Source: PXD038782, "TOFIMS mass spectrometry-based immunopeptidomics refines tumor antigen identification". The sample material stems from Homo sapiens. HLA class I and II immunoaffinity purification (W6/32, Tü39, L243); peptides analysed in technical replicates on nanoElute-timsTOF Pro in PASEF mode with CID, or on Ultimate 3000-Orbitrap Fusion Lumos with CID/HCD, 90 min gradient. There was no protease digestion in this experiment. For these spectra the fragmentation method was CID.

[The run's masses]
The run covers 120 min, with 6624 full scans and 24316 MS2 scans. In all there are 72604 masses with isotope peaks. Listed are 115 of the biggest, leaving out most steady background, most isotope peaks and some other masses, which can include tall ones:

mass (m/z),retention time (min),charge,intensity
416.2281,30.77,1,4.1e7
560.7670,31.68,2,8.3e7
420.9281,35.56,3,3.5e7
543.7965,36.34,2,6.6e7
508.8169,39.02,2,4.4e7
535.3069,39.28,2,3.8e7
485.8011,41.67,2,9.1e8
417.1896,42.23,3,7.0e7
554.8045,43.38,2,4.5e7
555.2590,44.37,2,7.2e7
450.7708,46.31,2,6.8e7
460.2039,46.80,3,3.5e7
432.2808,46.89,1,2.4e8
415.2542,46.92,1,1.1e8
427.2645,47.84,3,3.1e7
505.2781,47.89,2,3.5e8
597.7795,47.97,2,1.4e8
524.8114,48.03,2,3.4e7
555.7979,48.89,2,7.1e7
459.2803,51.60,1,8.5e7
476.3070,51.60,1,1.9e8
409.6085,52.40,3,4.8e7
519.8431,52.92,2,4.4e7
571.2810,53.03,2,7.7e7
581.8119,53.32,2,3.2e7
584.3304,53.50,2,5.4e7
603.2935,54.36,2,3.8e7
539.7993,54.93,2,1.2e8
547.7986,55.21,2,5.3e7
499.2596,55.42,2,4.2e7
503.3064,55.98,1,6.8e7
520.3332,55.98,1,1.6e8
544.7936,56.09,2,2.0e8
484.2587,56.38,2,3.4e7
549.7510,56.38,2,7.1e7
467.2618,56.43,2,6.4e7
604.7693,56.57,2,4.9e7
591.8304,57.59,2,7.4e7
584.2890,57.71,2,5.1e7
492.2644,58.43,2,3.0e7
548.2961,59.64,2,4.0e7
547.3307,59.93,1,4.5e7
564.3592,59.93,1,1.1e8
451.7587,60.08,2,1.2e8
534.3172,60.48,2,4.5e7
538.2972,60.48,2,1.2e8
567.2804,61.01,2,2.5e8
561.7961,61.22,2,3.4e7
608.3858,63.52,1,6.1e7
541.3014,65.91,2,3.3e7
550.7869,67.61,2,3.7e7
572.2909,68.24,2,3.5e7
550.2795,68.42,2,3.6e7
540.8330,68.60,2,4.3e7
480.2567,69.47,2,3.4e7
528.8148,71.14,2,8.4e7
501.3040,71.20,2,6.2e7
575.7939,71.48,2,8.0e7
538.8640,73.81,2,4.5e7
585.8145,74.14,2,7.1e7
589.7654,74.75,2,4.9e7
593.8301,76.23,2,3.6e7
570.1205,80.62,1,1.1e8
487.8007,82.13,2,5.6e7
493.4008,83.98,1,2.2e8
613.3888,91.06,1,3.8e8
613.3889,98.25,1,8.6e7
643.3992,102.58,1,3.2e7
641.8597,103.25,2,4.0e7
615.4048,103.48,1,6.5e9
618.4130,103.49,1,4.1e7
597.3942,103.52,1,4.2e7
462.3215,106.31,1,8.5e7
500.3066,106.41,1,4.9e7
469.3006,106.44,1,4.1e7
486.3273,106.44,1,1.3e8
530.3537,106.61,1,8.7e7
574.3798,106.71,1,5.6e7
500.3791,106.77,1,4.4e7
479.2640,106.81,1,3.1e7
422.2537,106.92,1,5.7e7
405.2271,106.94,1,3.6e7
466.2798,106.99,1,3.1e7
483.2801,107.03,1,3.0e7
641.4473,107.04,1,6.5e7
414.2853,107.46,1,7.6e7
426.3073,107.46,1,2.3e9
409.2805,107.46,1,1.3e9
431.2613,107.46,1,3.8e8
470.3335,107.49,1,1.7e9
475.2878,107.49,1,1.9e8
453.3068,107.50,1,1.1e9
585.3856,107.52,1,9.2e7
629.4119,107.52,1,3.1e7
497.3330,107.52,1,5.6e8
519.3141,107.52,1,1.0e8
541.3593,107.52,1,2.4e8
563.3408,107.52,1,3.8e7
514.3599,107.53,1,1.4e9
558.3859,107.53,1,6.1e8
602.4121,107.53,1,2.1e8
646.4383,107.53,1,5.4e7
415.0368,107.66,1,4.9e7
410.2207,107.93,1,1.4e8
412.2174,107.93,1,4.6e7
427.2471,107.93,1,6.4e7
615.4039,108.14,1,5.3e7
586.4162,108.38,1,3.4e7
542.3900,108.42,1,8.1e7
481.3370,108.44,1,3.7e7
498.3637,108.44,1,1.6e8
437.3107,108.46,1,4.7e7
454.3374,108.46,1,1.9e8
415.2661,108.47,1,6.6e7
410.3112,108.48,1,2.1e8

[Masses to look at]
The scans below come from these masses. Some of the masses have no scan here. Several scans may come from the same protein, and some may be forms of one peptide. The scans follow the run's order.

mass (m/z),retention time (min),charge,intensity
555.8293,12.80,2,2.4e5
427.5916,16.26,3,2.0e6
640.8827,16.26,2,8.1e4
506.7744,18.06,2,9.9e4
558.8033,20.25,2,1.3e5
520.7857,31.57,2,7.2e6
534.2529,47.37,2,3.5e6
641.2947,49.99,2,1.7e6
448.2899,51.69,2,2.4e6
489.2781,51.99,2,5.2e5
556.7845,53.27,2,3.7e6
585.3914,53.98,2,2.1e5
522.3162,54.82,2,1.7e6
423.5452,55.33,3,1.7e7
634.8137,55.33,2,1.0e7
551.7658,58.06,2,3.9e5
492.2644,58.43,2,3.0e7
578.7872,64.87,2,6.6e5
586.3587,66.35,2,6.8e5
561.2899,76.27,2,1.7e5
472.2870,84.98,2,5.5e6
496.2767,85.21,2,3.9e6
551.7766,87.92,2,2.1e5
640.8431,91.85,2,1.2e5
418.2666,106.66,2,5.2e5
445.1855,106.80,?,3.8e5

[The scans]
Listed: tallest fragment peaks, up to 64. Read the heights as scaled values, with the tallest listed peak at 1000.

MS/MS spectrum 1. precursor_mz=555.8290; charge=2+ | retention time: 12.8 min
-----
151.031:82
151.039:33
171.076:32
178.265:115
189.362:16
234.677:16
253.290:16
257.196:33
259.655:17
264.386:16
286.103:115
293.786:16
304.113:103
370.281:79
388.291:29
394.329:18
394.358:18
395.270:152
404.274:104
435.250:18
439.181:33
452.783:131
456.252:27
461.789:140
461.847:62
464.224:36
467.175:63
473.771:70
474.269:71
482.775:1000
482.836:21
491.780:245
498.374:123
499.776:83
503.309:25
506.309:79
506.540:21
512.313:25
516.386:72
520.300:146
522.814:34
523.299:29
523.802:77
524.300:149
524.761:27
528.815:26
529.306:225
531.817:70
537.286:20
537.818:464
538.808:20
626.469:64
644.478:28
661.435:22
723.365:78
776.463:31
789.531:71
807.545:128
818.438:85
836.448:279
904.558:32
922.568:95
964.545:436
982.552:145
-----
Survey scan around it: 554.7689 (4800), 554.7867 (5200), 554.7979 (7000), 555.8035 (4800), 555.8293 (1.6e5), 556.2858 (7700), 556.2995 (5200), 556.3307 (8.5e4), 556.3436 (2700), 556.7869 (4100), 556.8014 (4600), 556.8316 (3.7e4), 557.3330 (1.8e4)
Peak identities:
482.775	b8(2+)
964.545	b8
836.448	b7
461.789	y7(2+)
452.783	y7-H2O(2+)
807.545	y6
498.374	y4-H2O
286.103	b3-H2O
404.274	y6(2+)
304.113	b3
922.568	y7
818.438	b7-H2O
370.281	y3-H2O
723.365	b6
516.386	y4
474.269	b8-H2O(2+) M+1
473.771	b8-H2O(2+)
467.175	b4
257.196	y2-H2O
439.181	a4
904.558	y7-H2O
171.076	b2-H2O
388.291	y3
644.478	y5
512.313	y8(2+)
503.309	y8-H2O(2+)
First choice: STDYKKLKK [99%]

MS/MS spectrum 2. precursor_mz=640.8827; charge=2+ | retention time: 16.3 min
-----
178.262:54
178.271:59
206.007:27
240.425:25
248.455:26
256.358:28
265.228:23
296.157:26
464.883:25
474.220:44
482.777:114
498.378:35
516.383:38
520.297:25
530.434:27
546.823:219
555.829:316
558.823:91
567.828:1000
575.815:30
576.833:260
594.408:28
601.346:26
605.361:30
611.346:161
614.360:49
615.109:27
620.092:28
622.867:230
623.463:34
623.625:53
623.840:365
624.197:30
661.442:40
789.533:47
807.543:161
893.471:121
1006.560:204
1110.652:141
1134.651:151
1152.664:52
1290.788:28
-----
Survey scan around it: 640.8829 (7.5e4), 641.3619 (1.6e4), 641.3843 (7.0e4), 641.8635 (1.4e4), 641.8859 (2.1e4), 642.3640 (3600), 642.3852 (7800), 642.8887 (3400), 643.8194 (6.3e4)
Compared with scan 1, this peptide measures about 170.11 Da heavier. Recurring here: scan 1's y4 and y6. Moved by the same mass, divided by the ion's charge: scan 1's b3 to 474.220 (b5 here), b6 to 893.471 (b8 here), b7 to 1006.560 (b9 here), b8 to 1134.651 (b10 here), b8(2+) to 567.828 (b10(2+) here).
Peak identities:
567.828	b10(2+)
555.829	y9(2+)
546.823	y9-H2O(2+)
1006.560	b9
807.543	y6
1134.651	b10
1110.652	y9
893.471	b8
558.823	b10-H2O(2+)
474.220	b5
516.383	y4
498.378	y4-H2O
605.361	y10(2+)
First choice: AVSTDYKKLKK [99%]

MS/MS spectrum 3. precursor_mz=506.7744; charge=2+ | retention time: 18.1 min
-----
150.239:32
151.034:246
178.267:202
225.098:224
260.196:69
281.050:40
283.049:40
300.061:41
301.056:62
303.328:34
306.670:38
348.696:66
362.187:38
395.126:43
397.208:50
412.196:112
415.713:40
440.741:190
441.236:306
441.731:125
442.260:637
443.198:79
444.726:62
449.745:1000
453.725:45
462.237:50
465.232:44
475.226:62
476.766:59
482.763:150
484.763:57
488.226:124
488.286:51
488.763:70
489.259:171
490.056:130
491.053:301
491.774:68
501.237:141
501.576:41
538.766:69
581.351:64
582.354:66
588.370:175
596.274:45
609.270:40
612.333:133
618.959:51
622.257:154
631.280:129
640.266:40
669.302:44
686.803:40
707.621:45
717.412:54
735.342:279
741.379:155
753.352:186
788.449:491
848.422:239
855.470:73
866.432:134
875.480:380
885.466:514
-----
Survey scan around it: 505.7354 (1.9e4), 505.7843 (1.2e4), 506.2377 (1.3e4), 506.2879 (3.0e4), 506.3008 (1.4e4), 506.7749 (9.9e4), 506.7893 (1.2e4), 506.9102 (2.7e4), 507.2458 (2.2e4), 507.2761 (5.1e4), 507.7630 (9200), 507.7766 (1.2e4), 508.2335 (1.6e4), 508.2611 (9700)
Peak identities:
788.449	y7
875.480	y8
735.342	b7-H2O
848.422	b8-H2O
225.098	b2
753.352	b7
588.370	y5
622.257	b6-H2O
866.432	b8
260.196	y2
717.412	y6
640.266	b6
First choice: HSAESQILK [99%]

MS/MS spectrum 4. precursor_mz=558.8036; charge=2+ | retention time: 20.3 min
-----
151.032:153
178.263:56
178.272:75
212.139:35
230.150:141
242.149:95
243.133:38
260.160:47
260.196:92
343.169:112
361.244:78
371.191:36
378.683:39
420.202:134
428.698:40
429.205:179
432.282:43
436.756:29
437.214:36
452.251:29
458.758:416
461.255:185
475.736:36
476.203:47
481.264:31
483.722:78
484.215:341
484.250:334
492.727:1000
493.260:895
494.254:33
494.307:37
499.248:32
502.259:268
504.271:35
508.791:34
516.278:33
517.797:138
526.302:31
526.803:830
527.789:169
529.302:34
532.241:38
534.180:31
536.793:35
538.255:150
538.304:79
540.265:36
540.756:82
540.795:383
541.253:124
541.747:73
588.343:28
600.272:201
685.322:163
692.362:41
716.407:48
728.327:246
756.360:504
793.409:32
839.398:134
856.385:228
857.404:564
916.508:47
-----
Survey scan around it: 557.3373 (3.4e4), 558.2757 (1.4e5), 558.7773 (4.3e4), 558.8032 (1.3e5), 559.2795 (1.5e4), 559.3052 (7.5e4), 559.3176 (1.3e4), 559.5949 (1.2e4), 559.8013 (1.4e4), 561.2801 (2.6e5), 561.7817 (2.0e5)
Peak identities:
493.260	b8(2+)
526.803	precursor-CH4SO(2+)
857.404	b7
756.360	b6
484.250	b8-H2O(2+)
429.205	b7(2+)
685.322	b5
538.255	b4
839.398	b7-H2O
420.202	b7-H2O(2+)
343.169	b5(2+)
260.196	y2
361.244	y3
716.407	y6
432.282	y4
692.362	b6-CH4SO
378.683	b6(2+)
793.409	b7-CH4SO
436.756	y7(2+)
First choice: M[Oxidation]PRHFATKL [99%]

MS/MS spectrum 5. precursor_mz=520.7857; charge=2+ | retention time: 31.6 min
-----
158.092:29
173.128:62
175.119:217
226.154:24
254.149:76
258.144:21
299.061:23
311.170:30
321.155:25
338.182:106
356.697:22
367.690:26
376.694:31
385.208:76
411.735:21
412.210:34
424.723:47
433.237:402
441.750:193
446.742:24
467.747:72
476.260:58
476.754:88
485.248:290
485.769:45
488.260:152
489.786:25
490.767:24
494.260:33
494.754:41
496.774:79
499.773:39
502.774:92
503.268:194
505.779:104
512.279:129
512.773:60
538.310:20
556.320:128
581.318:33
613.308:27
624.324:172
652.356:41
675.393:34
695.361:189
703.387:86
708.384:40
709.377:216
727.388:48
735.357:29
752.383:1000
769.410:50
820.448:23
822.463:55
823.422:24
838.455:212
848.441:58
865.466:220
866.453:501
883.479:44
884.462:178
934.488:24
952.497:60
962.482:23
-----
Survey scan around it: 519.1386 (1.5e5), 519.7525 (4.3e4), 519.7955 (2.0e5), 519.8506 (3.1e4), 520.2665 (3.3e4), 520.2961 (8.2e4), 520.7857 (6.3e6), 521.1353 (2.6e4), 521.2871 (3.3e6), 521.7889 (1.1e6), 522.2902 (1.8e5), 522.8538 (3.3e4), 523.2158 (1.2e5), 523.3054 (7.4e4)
Peak identities:
752.383	y6-NH3
866.453	b8
433.237	y7-NH3(2+)
485.248	y3
865.466	y7-NH3
175.119	y1
838.455	a8
441.750	y7(2+)
695.361	y5-NH3
624.324	y4-NH3
556.320	b6
338.182	y2
476.754	y8-NH3(2+)
703.387	b7
385.208	y6(2+)
254.149	b3-H2O
952.497	y8-NH3
476.260	y8-H2O(2+)
848.441	b8-H2O
769.410	y6
424.723	b8-H2O(2+)
675.393	a7
376.694	y6-NH3(2+)
311.170	b4-H2O
158.092	y1-NH3
321.155	y2-NH3
356.697	y5(2+)
258.144	internal-SLG
538.310	b6-H2O
First choice: ASLGARFYR [99%]

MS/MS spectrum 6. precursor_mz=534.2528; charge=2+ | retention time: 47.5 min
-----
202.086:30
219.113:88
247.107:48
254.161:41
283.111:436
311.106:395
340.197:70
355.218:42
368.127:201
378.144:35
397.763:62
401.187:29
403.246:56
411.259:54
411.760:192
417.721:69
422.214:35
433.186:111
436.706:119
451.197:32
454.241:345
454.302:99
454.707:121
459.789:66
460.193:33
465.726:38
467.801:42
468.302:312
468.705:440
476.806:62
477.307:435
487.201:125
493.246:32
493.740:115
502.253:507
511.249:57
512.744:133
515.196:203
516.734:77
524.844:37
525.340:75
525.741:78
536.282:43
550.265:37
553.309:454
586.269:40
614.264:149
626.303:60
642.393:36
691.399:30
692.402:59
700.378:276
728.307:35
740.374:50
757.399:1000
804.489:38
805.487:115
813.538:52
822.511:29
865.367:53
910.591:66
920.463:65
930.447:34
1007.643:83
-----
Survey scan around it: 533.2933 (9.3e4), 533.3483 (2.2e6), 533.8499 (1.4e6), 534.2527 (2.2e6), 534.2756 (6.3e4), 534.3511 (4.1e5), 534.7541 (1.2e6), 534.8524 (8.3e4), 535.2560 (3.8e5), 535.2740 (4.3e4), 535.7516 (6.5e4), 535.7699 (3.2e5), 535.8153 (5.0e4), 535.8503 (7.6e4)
Peak identities:
757.399	y7
502.253	precursor-CH4SO(2+)
553.309	y5
468.705	b8(2+)
283.111	a2
311.106	b2
454.241	y4
700.378	y6
515.196	b4
368.127	b3
614.264	b5
487.201	a4
433.186	b7(2+)
219.113	y4-NH3(2+)
525.741	precursor-NH3(2+)
340.197	y3
920.463	y8
865.367	b7
740.374	y7-NH3
247.107	b2-CH4SO
536.282	y5-NH3
586.269	a5
550.265	b5-CH4SO
728.307	b6
422.214	internal-VNHA
460.193	b8-NH3(2+)
451.197	b4-CH4SO
First choice: M[Oxidation]YGFVNHAL [99%]

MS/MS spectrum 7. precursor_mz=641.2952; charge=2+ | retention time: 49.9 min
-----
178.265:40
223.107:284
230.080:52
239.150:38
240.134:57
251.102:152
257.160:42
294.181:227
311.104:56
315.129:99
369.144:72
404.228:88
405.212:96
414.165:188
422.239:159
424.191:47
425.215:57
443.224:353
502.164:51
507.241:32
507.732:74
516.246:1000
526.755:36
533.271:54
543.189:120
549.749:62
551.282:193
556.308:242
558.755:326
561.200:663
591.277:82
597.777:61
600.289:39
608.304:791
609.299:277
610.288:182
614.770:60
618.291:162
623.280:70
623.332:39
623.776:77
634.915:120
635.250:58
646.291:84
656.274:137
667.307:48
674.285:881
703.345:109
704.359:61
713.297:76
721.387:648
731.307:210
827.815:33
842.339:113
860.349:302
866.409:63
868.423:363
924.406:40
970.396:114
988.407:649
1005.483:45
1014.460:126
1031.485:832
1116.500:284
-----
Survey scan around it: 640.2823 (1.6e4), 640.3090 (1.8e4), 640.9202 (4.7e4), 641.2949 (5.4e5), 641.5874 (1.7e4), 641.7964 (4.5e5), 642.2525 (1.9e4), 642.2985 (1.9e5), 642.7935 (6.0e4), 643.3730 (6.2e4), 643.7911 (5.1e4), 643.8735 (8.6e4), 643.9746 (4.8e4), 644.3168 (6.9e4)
Peak identities:
516.246	y8(2+)
674.285	b5
1031.485	y8
608.304	y5
561.200	b4
988.407	b8
721.387	y6
868.423	y7
443.224	internal-GEQK
558.755	b9(2+)
860.349	b7
223.107	a2
1116.500	b9
294.181	y2
731.307	b6
551.282	y4
414.165	b3
610.288	b5-CH4SO
422.239	y3
251.102	b2
656.274	b5-H2O
1014.460	y8-NH3
543.189	b4-H2O
970.396	b8-H2O
842.339	b7-H2O
315.129	internal-GEQ
405.212	y3-NH3
404.228	y3-H2O
646.291	a5
591.277	y5-NH3
713.297	b6-H2O
507.732	y8-NH3(2+)
549.749	b9-H2O(2+)
597.777	y9(2+)
704.359	y6-NH3
311.104	internal-YM[Oxidation]
533.271	y4-H2O
667.307	b6-CH4SO
424.191	internal-YM[Oxidation]I
257.160	internal-QK
924.406	b8-CH4SO
507.241	y8-H2O(2+)
First choice: SYYM[Oxidation]IGEQKF [99%]

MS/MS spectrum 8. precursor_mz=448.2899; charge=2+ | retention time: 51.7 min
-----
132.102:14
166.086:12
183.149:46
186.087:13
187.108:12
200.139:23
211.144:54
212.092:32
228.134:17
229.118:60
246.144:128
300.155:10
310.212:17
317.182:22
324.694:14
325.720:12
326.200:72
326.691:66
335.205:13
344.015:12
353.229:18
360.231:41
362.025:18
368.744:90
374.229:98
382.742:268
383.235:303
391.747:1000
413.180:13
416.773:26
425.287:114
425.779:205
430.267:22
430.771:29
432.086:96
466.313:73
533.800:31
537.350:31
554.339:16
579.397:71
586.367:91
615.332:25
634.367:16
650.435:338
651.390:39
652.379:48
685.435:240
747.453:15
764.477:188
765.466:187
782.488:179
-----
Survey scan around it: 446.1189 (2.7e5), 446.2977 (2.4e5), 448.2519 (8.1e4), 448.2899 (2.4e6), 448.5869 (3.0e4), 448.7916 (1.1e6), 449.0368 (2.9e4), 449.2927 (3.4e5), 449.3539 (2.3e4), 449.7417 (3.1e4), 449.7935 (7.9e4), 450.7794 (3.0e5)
Peak identities:
391.747	y7(2+)
650.435	b6
383.235	y7-NH3(2+)
382.742	b7(2+)
685.435	y6
764.477	b7
765.466	y7-NH3
782.488	y7
246.144	y2
374.229	b7-NH3(2+)
586.367	y5
466.313	b4
579.397	b5
229.118	y2-NH3
211.144	b2
183.149	a2
651.390	internal-PVRLAN
537.350	internal-PVRLA
430.267	y4
317.182	y3
353.229	internal-PVR
228.134	y2-H2O
310.212	b3
747.453	b7-NH3
132.102	y1
186.087	internal-AN
325.720	b6(2+)
300.155	y3-NH3
First choice: LPVRLANI [99%]

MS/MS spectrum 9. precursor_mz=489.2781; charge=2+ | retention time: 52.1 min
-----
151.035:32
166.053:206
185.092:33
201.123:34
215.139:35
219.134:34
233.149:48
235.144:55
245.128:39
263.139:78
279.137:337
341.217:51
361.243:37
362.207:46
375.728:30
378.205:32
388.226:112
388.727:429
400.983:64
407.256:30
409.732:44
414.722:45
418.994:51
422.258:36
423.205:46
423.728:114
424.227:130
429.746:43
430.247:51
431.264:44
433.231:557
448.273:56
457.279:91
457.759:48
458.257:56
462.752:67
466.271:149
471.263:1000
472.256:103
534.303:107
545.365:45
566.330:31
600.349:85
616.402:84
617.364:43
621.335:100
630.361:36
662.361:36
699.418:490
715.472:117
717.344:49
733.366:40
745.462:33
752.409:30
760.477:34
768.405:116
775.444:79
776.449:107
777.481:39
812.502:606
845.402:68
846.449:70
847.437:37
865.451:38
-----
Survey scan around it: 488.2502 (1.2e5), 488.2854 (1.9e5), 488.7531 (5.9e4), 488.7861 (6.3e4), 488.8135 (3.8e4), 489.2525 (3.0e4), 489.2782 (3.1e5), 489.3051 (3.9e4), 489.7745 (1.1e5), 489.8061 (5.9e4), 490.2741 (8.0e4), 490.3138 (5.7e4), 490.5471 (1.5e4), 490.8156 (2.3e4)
Peak identities:
812.502	b8
699.418	b7
279.137	y2
166.053	y1
472.256	internal-PGGFL
457.279	precursor-CH4SO(2+)
600.349	b6
215.139	y2-CH4SO
378.205	y3
First choice: KPGGFLVIM[Oxidation] [95%]

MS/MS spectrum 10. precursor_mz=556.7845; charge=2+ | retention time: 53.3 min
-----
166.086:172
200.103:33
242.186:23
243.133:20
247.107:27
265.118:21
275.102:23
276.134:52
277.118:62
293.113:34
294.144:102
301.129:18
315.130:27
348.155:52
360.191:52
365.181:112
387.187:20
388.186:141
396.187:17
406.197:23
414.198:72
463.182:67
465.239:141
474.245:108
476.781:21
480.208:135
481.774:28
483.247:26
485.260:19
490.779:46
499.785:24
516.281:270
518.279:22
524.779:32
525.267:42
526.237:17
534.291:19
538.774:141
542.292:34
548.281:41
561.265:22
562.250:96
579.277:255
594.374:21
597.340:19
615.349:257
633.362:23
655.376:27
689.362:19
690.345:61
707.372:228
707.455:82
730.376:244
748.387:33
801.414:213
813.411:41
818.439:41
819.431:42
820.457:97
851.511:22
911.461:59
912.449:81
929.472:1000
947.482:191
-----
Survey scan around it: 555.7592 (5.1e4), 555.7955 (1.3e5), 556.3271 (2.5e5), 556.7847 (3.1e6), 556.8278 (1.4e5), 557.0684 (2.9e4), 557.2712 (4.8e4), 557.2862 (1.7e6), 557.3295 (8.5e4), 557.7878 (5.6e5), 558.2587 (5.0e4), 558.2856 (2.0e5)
Peak identities:
929.472	b8-H2O
516.281	b4-H2O
615.349	b5-H2O
579.277	y5
730.376	b6-H2O
707.372	y6
801.414	b7-H2O
947.482	b8
166.086	y1
465.239	b8-H2O(2+)
388.186	b3-H2O
480.208	y4
365.181	y3
474.245	b8(2+)
294.144	y2
820.457	y7
562.250	y5-NH3
414.198	internal-VDAQ
463.182	y4-NH3
277.118	y2-NH3
690.345	y6-NH3
276.134	y2-H2O
348.155	y3-NH3
819.431	b7
293.113	b2
200.103	internal-AQ
748.387	b6
315.130	internal-DAQ
406.197	b3
275.102	b2-H2O
633.362	b5
242.186	internal-LK
561.265	y5-H2O
265.118	a2
534.291	b4
689.362	y6-H2O
First choice: EYLKVDAQF [99%]

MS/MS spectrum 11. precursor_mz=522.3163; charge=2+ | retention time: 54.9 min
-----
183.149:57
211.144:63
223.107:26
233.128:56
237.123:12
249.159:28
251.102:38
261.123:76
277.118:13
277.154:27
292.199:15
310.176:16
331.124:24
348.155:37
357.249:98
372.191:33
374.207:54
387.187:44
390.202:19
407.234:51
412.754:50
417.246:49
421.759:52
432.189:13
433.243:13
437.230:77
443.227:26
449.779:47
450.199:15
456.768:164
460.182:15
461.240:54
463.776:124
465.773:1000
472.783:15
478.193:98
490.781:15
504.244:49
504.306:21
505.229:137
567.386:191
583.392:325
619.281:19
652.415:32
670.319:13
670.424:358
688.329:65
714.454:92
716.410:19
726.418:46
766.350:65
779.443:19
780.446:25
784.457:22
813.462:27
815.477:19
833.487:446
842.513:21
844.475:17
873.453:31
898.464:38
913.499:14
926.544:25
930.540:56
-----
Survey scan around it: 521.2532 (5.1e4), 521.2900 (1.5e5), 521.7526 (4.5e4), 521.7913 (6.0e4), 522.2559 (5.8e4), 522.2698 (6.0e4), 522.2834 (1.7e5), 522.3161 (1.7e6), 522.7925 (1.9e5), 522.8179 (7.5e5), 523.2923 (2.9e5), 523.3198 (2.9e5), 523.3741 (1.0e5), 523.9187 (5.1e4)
Peak identities:
465.773	y8(2+)
833.487	y7
670.424	y6
583.392	y5
456.768	y8-H2O(2+)
463.776	b8(2+)
261.123	internal-PY
211.144	b2
183.149	a2
930.540	y8
233.128	internal-PY-CO
461.240	b4
374.207	b3
407.234	b7(2+)
417.246	y7(2+)
251.102	internal-YS
348.155	internal-PYS
652.415	y6-H2O
813.462	b7
443.227	b4-H2O
223.107	internal-YS-CO
926.544	b8
815.477	y7-H2O
292.199	y5(2+)
433.243	a4
First choice: LPYSPRVLV [99%]
Likely interfering peptide: SDQFPLPLK (2+), giving b3 331.124, y3 357.249, b4 478.193, y5 567.386, b6 688.329, y6 714.454, y7 842.513, b8 898.464

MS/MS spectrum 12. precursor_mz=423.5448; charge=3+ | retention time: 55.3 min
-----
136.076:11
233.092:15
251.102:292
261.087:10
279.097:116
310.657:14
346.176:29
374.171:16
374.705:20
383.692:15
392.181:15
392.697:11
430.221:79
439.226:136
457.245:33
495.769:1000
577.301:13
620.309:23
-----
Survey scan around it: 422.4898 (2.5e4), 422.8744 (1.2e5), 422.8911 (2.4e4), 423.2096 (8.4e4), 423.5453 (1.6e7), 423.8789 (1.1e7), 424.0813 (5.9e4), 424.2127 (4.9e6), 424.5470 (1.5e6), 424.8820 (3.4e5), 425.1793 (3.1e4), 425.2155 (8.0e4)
Peak identities:
495.769	y7(2+)
251.102	a2
439.226	y6(2+)
279.097	b2
430.221	y6-H2O(2+)
457.245	y3
620.309	y4
374.705	y5(2+)
374.171	b3-H2O
392.181	b3
310.657	y4(2+)
577.301	y8(2+)
136.076	imm Y
261.087	b2-H2O
First choice: DYLEKYYKF [99%]

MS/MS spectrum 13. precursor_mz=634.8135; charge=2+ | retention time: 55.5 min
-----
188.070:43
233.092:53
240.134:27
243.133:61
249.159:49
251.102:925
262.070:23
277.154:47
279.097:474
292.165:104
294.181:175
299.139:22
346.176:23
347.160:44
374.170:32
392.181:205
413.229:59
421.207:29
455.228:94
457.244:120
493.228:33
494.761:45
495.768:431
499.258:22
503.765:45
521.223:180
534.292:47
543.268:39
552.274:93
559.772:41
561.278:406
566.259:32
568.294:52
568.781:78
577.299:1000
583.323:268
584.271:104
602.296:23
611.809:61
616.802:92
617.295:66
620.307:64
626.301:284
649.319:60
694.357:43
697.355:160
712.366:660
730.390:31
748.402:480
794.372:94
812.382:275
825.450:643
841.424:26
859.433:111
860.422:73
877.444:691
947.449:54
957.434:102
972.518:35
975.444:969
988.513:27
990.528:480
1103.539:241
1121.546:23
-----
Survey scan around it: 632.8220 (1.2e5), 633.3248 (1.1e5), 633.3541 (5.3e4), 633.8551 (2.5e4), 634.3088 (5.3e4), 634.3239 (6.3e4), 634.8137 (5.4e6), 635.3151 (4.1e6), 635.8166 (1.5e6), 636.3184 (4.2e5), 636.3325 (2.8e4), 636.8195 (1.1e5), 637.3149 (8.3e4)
The same neutral mass as scan 12, in a different charge state and at about the same time. The peaks in common include scan 12's b2, b3, y3, y4, y7(2+) and y8(2+).
Peak identities:
577.299	y8(2+)
975.444	b7
251.102	a2
877.444	y6
990.528	y7
748.402	y5
279.097	b2
495.768	y7(2+)
626.301	precursor-NH3(2+)
812.382	b6
583.323	internal-KYYK
1103.539	b8
392.181	b3
521.223	b4
294.181	y2
457.244	y3
859.433	y6-H2O
584.271	internal-EKYY
292.165	internal-KY
957.434	b7-H2O
794.372	b6-H2O
455.228	internal-KYY
552.274	b8(2+)
568.781	y8-NH3(2+)
860.422	y6-NH3
620.307	y4
243.133	internal-LE
649.319	b5
947.449	a7
568.294	y8-H2O(2+)
277.154	y2-NH3
534.292	internal-YLEK
543.268	b8-H2O(2+)
972.518	y7-H2O
493.228	a4
374.170	b3-H2O
421.207	internal-EKY
602.296	y4-H2O
First choice: DYLEKYYKF [99%]

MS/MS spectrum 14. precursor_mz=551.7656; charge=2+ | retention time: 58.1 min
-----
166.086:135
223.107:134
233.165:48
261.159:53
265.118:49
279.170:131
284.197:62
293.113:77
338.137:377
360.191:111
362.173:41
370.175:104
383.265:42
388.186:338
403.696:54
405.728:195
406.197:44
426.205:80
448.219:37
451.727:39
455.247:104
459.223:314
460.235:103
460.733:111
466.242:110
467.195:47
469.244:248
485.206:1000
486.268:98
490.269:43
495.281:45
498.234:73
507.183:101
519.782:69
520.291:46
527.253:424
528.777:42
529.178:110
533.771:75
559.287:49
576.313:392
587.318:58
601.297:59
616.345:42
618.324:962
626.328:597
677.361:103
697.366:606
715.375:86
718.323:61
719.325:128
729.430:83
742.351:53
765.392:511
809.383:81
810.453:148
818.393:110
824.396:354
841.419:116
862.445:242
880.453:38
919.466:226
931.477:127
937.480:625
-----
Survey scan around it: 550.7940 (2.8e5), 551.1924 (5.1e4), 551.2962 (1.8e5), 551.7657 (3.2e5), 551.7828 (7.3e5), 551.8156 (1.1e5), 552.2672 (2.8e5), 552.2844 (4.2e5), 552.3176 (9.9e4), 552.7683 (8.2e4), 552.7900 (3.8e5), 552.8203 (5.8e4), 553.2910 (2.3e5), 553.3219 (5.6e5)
Peak identities:
485.206	y4
618.324	b5
937.480	b8
765.392	b6
338.137	y3
919.466	b8-H2O
601.297	b5-NH3
467.195	y4-H2O
First choice: VYQNIFTAM[Oxidation] [90%]
Likely interfering peptide: KFSNVTM[Oxidation]LF (2+), giving y1 166.086, y2 279.170, y3 426.205, y4 527.253, b5 576.313, b6 677.361, b7 824.396

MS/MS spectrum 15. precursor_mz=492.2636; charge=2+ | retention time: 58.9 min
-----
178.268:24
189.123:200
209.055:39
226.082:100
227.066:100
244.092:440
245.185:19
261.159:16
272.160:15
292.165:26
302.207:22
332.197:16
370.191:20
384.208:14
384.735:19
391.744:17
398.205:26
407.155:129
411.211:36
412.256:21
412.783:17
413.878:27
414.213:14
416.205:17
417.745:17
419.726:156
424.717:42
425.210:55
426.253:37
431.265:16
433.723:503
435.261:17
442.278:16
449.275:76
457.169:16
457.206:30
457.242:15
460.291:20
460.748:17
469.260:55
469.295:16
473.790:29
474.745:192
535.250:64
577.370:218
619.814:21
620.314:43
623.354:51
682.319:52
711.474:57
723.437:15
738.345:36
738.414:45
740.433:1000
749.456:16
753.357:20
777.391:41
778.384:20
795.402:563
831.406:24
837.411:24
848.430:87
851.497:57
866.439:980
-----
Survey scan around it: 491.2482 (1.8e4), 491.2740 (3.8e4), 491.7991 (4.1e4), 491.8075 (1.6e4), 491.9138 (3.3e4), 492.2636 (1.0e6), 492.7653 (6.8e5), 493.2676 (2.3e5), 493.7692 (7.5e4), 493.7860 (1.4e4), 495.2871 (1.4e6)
Peak identities:
740.433	y6
866.439	b7
795.402	b6
433.723	b7(2+)
244.092	b2
577.370	y5
189.123	y2
407.155	b3
226.082	b2-H2O
227.066	b2-NH3
848.430	b7-H2O
449.275	y4
535.250	b4
425.210	b7-NH3(2+)
682.319	b5
424.717	b7-H2O(2+)
777.391	b6-H2O
292.165	internal-YK
398.205	b6(2+)
302.207	y3
460.291	internal-KFLA
431.265	y4-H2O
261.159	internal-FL
332.197	internal-FLA
First choice: DQYKFLAV [99%]

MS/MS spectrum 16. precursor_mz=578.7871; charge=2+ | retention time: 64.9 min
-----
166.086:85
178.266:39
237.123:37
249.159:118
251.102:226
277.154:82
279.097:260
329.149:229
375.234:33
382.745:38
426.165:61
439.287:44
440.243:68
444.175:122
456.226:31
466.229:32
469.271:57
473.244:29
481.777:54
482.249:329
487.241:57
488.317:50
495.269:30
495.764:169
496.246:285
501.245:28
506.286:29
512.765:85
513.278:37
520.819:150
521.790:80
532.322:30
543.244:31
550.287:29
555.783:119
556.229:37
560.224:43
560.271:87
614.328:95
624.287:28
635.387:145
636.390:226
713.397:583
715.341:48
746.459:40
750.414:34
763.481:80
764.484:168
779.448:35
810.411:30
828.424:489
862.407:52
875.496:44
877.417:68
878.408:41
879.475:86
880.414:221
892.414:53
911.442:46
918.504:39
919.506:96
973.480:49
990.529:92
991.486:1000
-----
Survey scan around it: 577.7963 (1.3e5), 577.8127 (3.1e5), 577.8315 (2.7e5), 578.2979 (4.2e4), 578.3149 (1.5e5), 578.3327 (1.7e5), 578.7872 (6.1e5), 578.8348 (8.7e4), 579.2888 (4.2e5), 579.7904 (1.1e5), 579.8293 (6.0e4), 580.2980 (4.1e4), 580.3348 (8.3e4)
Peak identities:
991.486	b8
713.397	b6
828.424	b7
496.246	b8(2+)
279.097	internal-DY
329.149	y2
251.102	internal-YS
880.414	y7
444.175	y3
249.159	a2
614.328	b5
166.086	y1
277.154	b2
426.165	y3-H2O
487.241	b8-H2O(2+)
862.407	y7-H2O
973.480	b8-H2O
543.244	y4
810.411	b7-H2O
501.245	b4
First choice: LYSHLVDYF [99%]

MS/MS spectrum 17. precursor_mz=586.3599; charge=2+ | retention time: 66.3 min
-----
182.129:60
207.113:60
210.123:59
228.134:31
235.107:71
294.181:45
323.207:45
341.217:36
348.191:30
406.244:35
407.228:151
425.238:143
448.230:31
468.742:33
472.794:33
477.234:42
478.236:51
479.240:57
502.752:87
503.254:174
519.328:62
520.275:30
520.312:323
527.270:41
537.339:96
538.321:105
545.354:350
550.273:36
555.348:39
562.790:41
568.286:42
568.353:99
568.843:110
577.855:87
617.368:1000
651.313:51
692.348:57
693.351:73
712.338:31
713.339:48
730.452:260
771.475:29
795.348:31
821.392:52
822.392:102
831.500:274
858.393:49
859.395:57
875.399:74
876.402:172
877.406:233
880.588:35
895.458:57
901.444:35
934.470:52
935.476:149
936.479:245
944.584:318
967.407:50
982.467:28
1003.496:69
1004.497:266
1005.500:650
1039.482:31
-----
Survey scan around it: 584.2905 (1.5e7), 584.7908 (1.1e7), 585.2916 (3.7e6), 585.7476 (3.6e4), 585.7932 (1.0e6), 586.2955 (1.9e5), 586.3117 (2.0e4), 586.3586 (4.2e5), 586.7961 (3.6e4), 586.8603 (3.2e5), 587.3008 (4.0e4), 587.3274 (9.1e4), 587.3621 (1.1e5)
Peak identities:
617.368	y5
520.312	y4
944.584	y8
831.500	y7
730.452	y6
407.228	y3
425.238	b4-NH3
538.321	b5-NH3
537.339	b5-H2O
210.123	b2-H2O
323.207	b3-H2O
555.348	b5
341.217	b3
880.588	y8-CH4SO
472.794	y8(2+)
228.134	b2
First choice: QVLTLPLM[Oxidation]LK [99%]

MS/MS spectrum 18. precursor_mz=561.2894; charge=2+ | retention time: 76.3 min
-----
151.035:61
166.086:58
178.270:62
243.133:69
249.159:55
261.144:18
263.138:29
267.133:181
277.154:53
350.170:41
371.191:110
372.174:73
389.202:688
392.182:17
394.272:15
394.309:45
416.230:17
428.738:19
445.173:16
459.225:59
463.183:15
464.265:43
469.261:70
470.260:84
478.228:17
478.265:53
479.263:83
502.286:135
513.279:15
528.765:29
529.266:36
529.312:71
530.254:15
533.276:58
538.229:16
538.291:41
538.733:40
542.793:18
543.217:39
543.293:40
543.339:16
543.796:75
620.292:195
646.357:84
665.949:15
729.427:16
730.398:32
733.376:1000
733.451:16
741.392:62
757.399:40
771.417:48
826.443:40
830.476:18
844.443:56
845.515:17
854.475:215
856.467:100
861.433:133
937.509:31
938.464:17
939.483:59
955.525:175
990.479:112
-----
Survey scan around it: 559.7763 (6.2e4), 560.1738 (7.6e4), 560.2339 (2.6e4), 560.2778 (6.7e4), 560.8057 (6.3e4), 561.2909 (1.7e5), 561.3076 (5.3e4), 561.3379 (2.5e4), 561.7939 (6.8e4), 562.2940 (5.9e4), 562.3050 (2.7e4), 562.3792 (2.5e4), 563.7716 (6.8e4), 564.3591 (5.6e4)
Peak identities:
733.376	b6
389.202	y3
620.292	b5
502.286	y4
861.433	b7
990.479	b8
371.191	y3-H2O
470.260	internal-DLIQ
372.174	y3-NH3
243.133	y2-H2O
730.398	y6
263.138	b2
261.144	y2
392.182	b3
First choice: VYEDLIQEL [99%]
Likely interfering peptide: EYTSILHLF (2+), giving y1 166.086, y3 416.230, y4 529.312, y6 729.427, y7 830.476

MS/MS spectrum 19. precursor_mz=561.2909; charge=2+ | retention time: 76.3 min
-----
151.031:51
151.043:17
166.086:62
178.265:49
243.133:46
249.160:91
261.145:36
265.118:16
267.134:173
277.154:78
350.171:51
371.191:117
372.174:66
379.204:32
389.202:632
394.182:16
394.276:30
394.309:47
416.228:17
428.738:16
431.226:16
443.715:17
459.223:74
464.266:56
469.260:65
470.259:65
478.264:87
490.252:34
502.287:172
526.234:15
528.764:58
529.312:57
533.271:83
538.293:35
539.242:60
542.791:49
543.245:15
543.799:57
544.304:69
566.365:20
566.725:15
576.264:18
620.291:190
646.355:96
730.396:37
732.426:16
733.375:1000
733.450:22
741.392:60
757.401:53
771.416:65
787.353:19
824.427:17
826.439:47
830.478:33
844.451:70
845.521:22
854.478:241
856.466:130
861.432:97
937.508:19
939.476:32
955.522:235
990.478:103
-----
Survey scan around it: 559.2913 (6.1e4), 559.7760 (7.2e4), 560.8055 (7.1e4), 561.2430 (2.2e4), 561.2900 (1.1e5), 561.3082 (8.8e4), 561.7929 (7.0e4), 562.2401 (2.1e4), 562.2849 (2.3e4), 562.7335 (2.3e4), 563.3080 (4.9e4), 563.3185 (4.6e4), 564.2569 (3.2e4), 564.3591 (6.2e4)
Same precursor as scan 18 and at about the same time. The peaks in common include scan 18's b5, b6, b7, b8, y2, y3, y4 and y6.
Peak identities:
733.375	b6
389.202	y3
620.291	b5
502.287	y4
371.191	y3-H2O
990.478	b8
861.432	b7
372.174	y3-NH3
470.259	internal-DLIQ
243.133	y2-H2O
730.396	y6
261.145	y2
First choice: VYEDLIQEL [95%]; EYVEVLQEL [5%]

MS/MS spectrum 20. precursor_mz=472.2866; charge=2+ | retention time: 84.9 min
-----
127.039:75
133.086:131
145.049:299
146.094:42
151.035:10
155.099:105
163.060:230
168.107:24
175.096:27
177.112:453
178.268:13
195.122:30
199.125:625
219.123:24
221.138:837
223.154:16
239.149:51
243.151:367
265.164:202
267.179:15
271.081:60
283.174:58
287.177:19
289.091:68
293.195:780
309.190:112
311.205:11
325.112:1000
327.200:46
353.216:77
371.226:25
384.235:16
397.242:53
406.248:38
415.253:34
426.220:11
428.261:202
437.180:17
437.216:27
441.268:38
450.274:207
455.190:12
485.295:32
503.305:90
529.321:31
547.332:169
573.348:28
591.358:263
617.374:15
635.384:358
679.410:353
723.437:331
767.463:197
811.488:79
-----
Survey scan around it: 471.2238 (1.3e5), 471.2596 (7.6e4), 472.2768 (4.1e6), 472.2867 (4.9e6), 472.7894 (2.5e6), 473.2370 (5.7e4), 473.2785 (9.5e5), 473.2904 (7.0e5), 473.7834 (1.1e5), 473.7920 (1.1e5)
Peak identities: -
First choice: unknown

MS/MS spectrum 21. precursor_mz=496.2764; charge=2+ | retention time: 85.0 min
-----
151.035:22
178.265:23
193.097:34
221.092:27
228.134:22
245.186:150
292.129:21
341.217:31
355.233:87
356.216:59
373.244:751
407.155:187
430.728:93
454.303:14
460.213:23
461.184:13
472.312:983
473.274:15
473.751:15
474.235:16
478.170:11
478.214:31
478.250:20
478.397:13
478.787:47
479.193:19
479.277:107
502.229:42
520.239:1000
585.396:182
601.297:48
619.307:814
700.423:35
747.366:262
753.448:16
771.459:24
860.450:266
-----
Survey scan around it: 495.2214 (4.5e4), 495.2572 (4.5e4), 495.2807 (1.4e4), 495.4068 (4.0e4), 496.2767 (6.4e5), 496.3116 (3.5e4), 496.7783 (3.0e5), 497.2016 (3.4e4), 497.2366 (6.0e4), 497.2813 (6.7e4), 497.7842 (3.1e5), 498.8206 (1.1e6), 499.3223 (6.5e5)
Peak identities:
520.239	b5
472.312	y4
619.307	b6
373.244	y3
860.450	b8
747.366	b7
407.155	b4
585.396	y5
245.186	y2
355.233	y3-H2O
356.216	y3-NH3
601.297	b6-H2O
502.229	b5-H2O
700.423	y6
193.097	a2
341.217	internal-IVQ
221.092	b2
771.459	y7
228.134	internal-VQ
292.129	b3
753.448	y7-H2O
454.303	y4-H2O
First choice: GYADIVQLL [99%]

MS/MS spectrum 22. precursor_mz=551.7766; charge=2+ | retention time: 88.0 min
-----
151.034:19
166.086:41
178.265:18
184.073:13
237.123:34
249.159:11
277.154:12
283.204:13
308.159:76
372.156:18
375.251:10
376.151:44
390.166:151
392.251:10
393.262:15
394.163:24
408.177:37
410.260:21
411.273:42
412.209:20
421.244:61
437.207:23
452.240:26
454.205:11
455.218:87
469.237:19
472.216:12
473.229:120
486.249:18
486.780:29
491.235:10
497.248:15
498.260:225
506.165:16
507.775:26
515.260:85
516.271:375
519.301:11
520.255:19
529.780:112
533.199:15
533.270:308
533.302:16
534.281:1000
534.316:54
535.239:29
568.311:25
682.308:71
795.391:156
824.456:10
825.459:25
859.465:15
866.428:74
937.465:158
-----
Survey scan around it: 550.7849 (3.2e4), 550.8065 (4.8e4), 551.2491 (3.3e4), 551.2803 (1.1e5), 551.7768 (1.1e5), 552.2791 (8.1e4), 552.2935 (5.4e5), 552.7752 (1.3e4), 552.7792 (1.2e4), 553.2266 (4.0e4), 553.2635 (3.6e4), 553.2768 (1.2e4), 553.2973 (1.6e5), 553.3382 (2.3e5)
Peak identities:
937.465	b8
795.391	b6
308.159	y3
866.428	b7
682.308	b5
421.244	y4
166.086	y1
237.123	y2
535.239	b4
568.311	y5
277.154	b2
249.159	a2
First choice: IYEEFLAAF [99%]

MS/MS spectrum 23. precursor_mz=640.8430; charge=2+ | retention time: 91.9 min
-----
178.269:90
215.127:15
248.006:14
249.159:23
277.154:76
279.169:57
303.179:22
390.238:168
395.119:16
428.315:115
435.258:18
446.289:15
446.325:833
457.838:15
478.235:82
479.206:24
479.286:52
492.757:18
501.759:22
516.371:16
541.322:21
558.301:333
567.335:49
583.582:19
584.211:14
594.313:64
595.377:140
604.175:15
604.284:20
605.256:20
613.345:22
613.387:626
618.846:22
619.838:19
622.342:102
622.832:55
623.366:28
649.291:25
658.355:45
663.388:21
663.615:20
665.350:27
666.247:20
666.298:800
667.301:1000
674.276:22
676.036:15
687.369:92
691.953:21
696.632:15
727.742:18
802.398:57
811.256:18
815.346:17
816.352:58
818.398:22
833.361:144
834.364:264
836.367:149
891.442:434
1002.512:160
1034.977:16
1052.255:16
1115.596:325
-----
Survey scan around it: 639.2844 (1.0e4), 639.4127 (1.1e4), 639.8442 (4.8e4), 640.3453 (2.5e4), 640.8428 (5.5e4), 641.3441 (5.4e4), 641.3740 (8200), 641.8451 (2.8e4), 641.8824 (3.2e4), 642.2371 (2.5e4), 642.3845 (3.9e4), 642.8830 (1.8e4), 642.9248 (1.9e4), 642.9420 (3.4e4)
Peak identities:
891.442	y8
1115.596	b10
390.238	b3
1002.512	b9
687.369	b6
277.154	b2
594.313	y5
279.169	y2
802.398	b7
479.286	y4
665.350	y6
249.159	a2
First choice: IYLPEADSILF [99%]

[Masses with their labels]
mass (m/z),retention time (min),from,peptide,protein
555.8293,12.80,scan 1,STDYKKLKK,NDUFA4L2
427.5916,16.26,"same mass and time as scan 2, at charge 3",AVSTDYKKLKK,NDUFA4L2
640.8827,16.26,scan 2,AVSTDYKKLKK,NDUFA4L2
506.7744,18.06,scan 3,HSAESQILK,NNMT
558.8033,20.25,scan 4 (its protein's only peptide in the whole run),M[Oxidation]PRHFATKL,B4GALT5 (rests on one peptide)
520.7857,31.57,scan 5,ASLGARFYR,NDUFA4L2
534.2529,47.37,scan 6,M[Oxidation]YGFVNHAL,GUCY1B1
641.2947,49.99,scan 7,SYYM[Oxidation]IGEQKF,NNMT
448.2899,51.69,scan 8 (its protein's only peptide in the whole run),LPVRLANI,PDK1 (or a close relative) (rests on one peptide)
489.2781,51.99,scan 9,KPGGFLVIM[Oxidation],NNMT
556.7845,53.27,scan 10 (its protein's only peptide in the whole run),EYLKVDAQF,YARS1 (rests on one peptide)
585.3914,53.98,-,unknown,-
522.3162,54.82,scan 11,LPYSPRVLV,CLN3
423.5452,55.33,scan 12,DYLEKYYKF,NNMT
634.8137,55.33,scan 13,DYLEKYYKF,NNMT
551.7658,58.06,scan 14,VYQNIFTAM[Oxidation],GNA11 (or a close relative)
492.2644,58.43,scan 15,DQYKFLAV,NDUFA4L2
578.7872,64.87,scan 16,LYSHLVDYF,GNA11
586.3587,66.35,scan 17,QVLTLPLM[Oxidation]LK,CPNE1
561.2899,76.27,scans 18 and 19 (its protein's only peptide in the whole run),VYEDLIQEL,NMRK1 (rests on one peptide)
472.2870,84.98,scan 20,"probably an ethoxylated polymer, one of a series 44.026 Da apart in neutral mass",-
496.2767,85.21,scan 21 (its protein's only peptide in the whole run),GYADIVQLL,OSTF1 (rests on one peptide)
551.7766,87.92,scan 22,IYEEFLAAF,U2SURP
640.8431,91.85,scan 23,IYLPEADSILF,GUCY1B1
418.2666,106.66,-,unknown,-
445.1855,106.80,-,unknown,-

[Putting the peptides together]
- Scans 1, 2, 5 and 15: 4 peptides of NADH dehydrogenase [ubiquinone] 1 alpha subcomplex subunit 4-like 2 (NDUFA4L2, Q9NRX3). These scans cover residues 4-12 and 66-82 of its 87 residues.
- Scans 3, 7, 9, 12 and 13: 4 peptides of Nicotinamide N-methyltransferase (NNMT, P40261). These scans cover residues 19-27, 31-39, 188-196 and 202-211 of its 264 residues.
- Scans 6 and 23: 2 peptides of Guanylate cyclase soluble subunit beta-1 (GUCY1B1, Q02153). These scans cover residues 1-9 and 311-321 of its 619 residues.
- Scans 14 and 16: 2 peptides of Guanine nucleotide-binding protein subunit alpha-11 (GNA11, P29992). These scans cover residues 79-87 and 284-292 of its 359 residues. 1 of the peptides could also come from a close relative.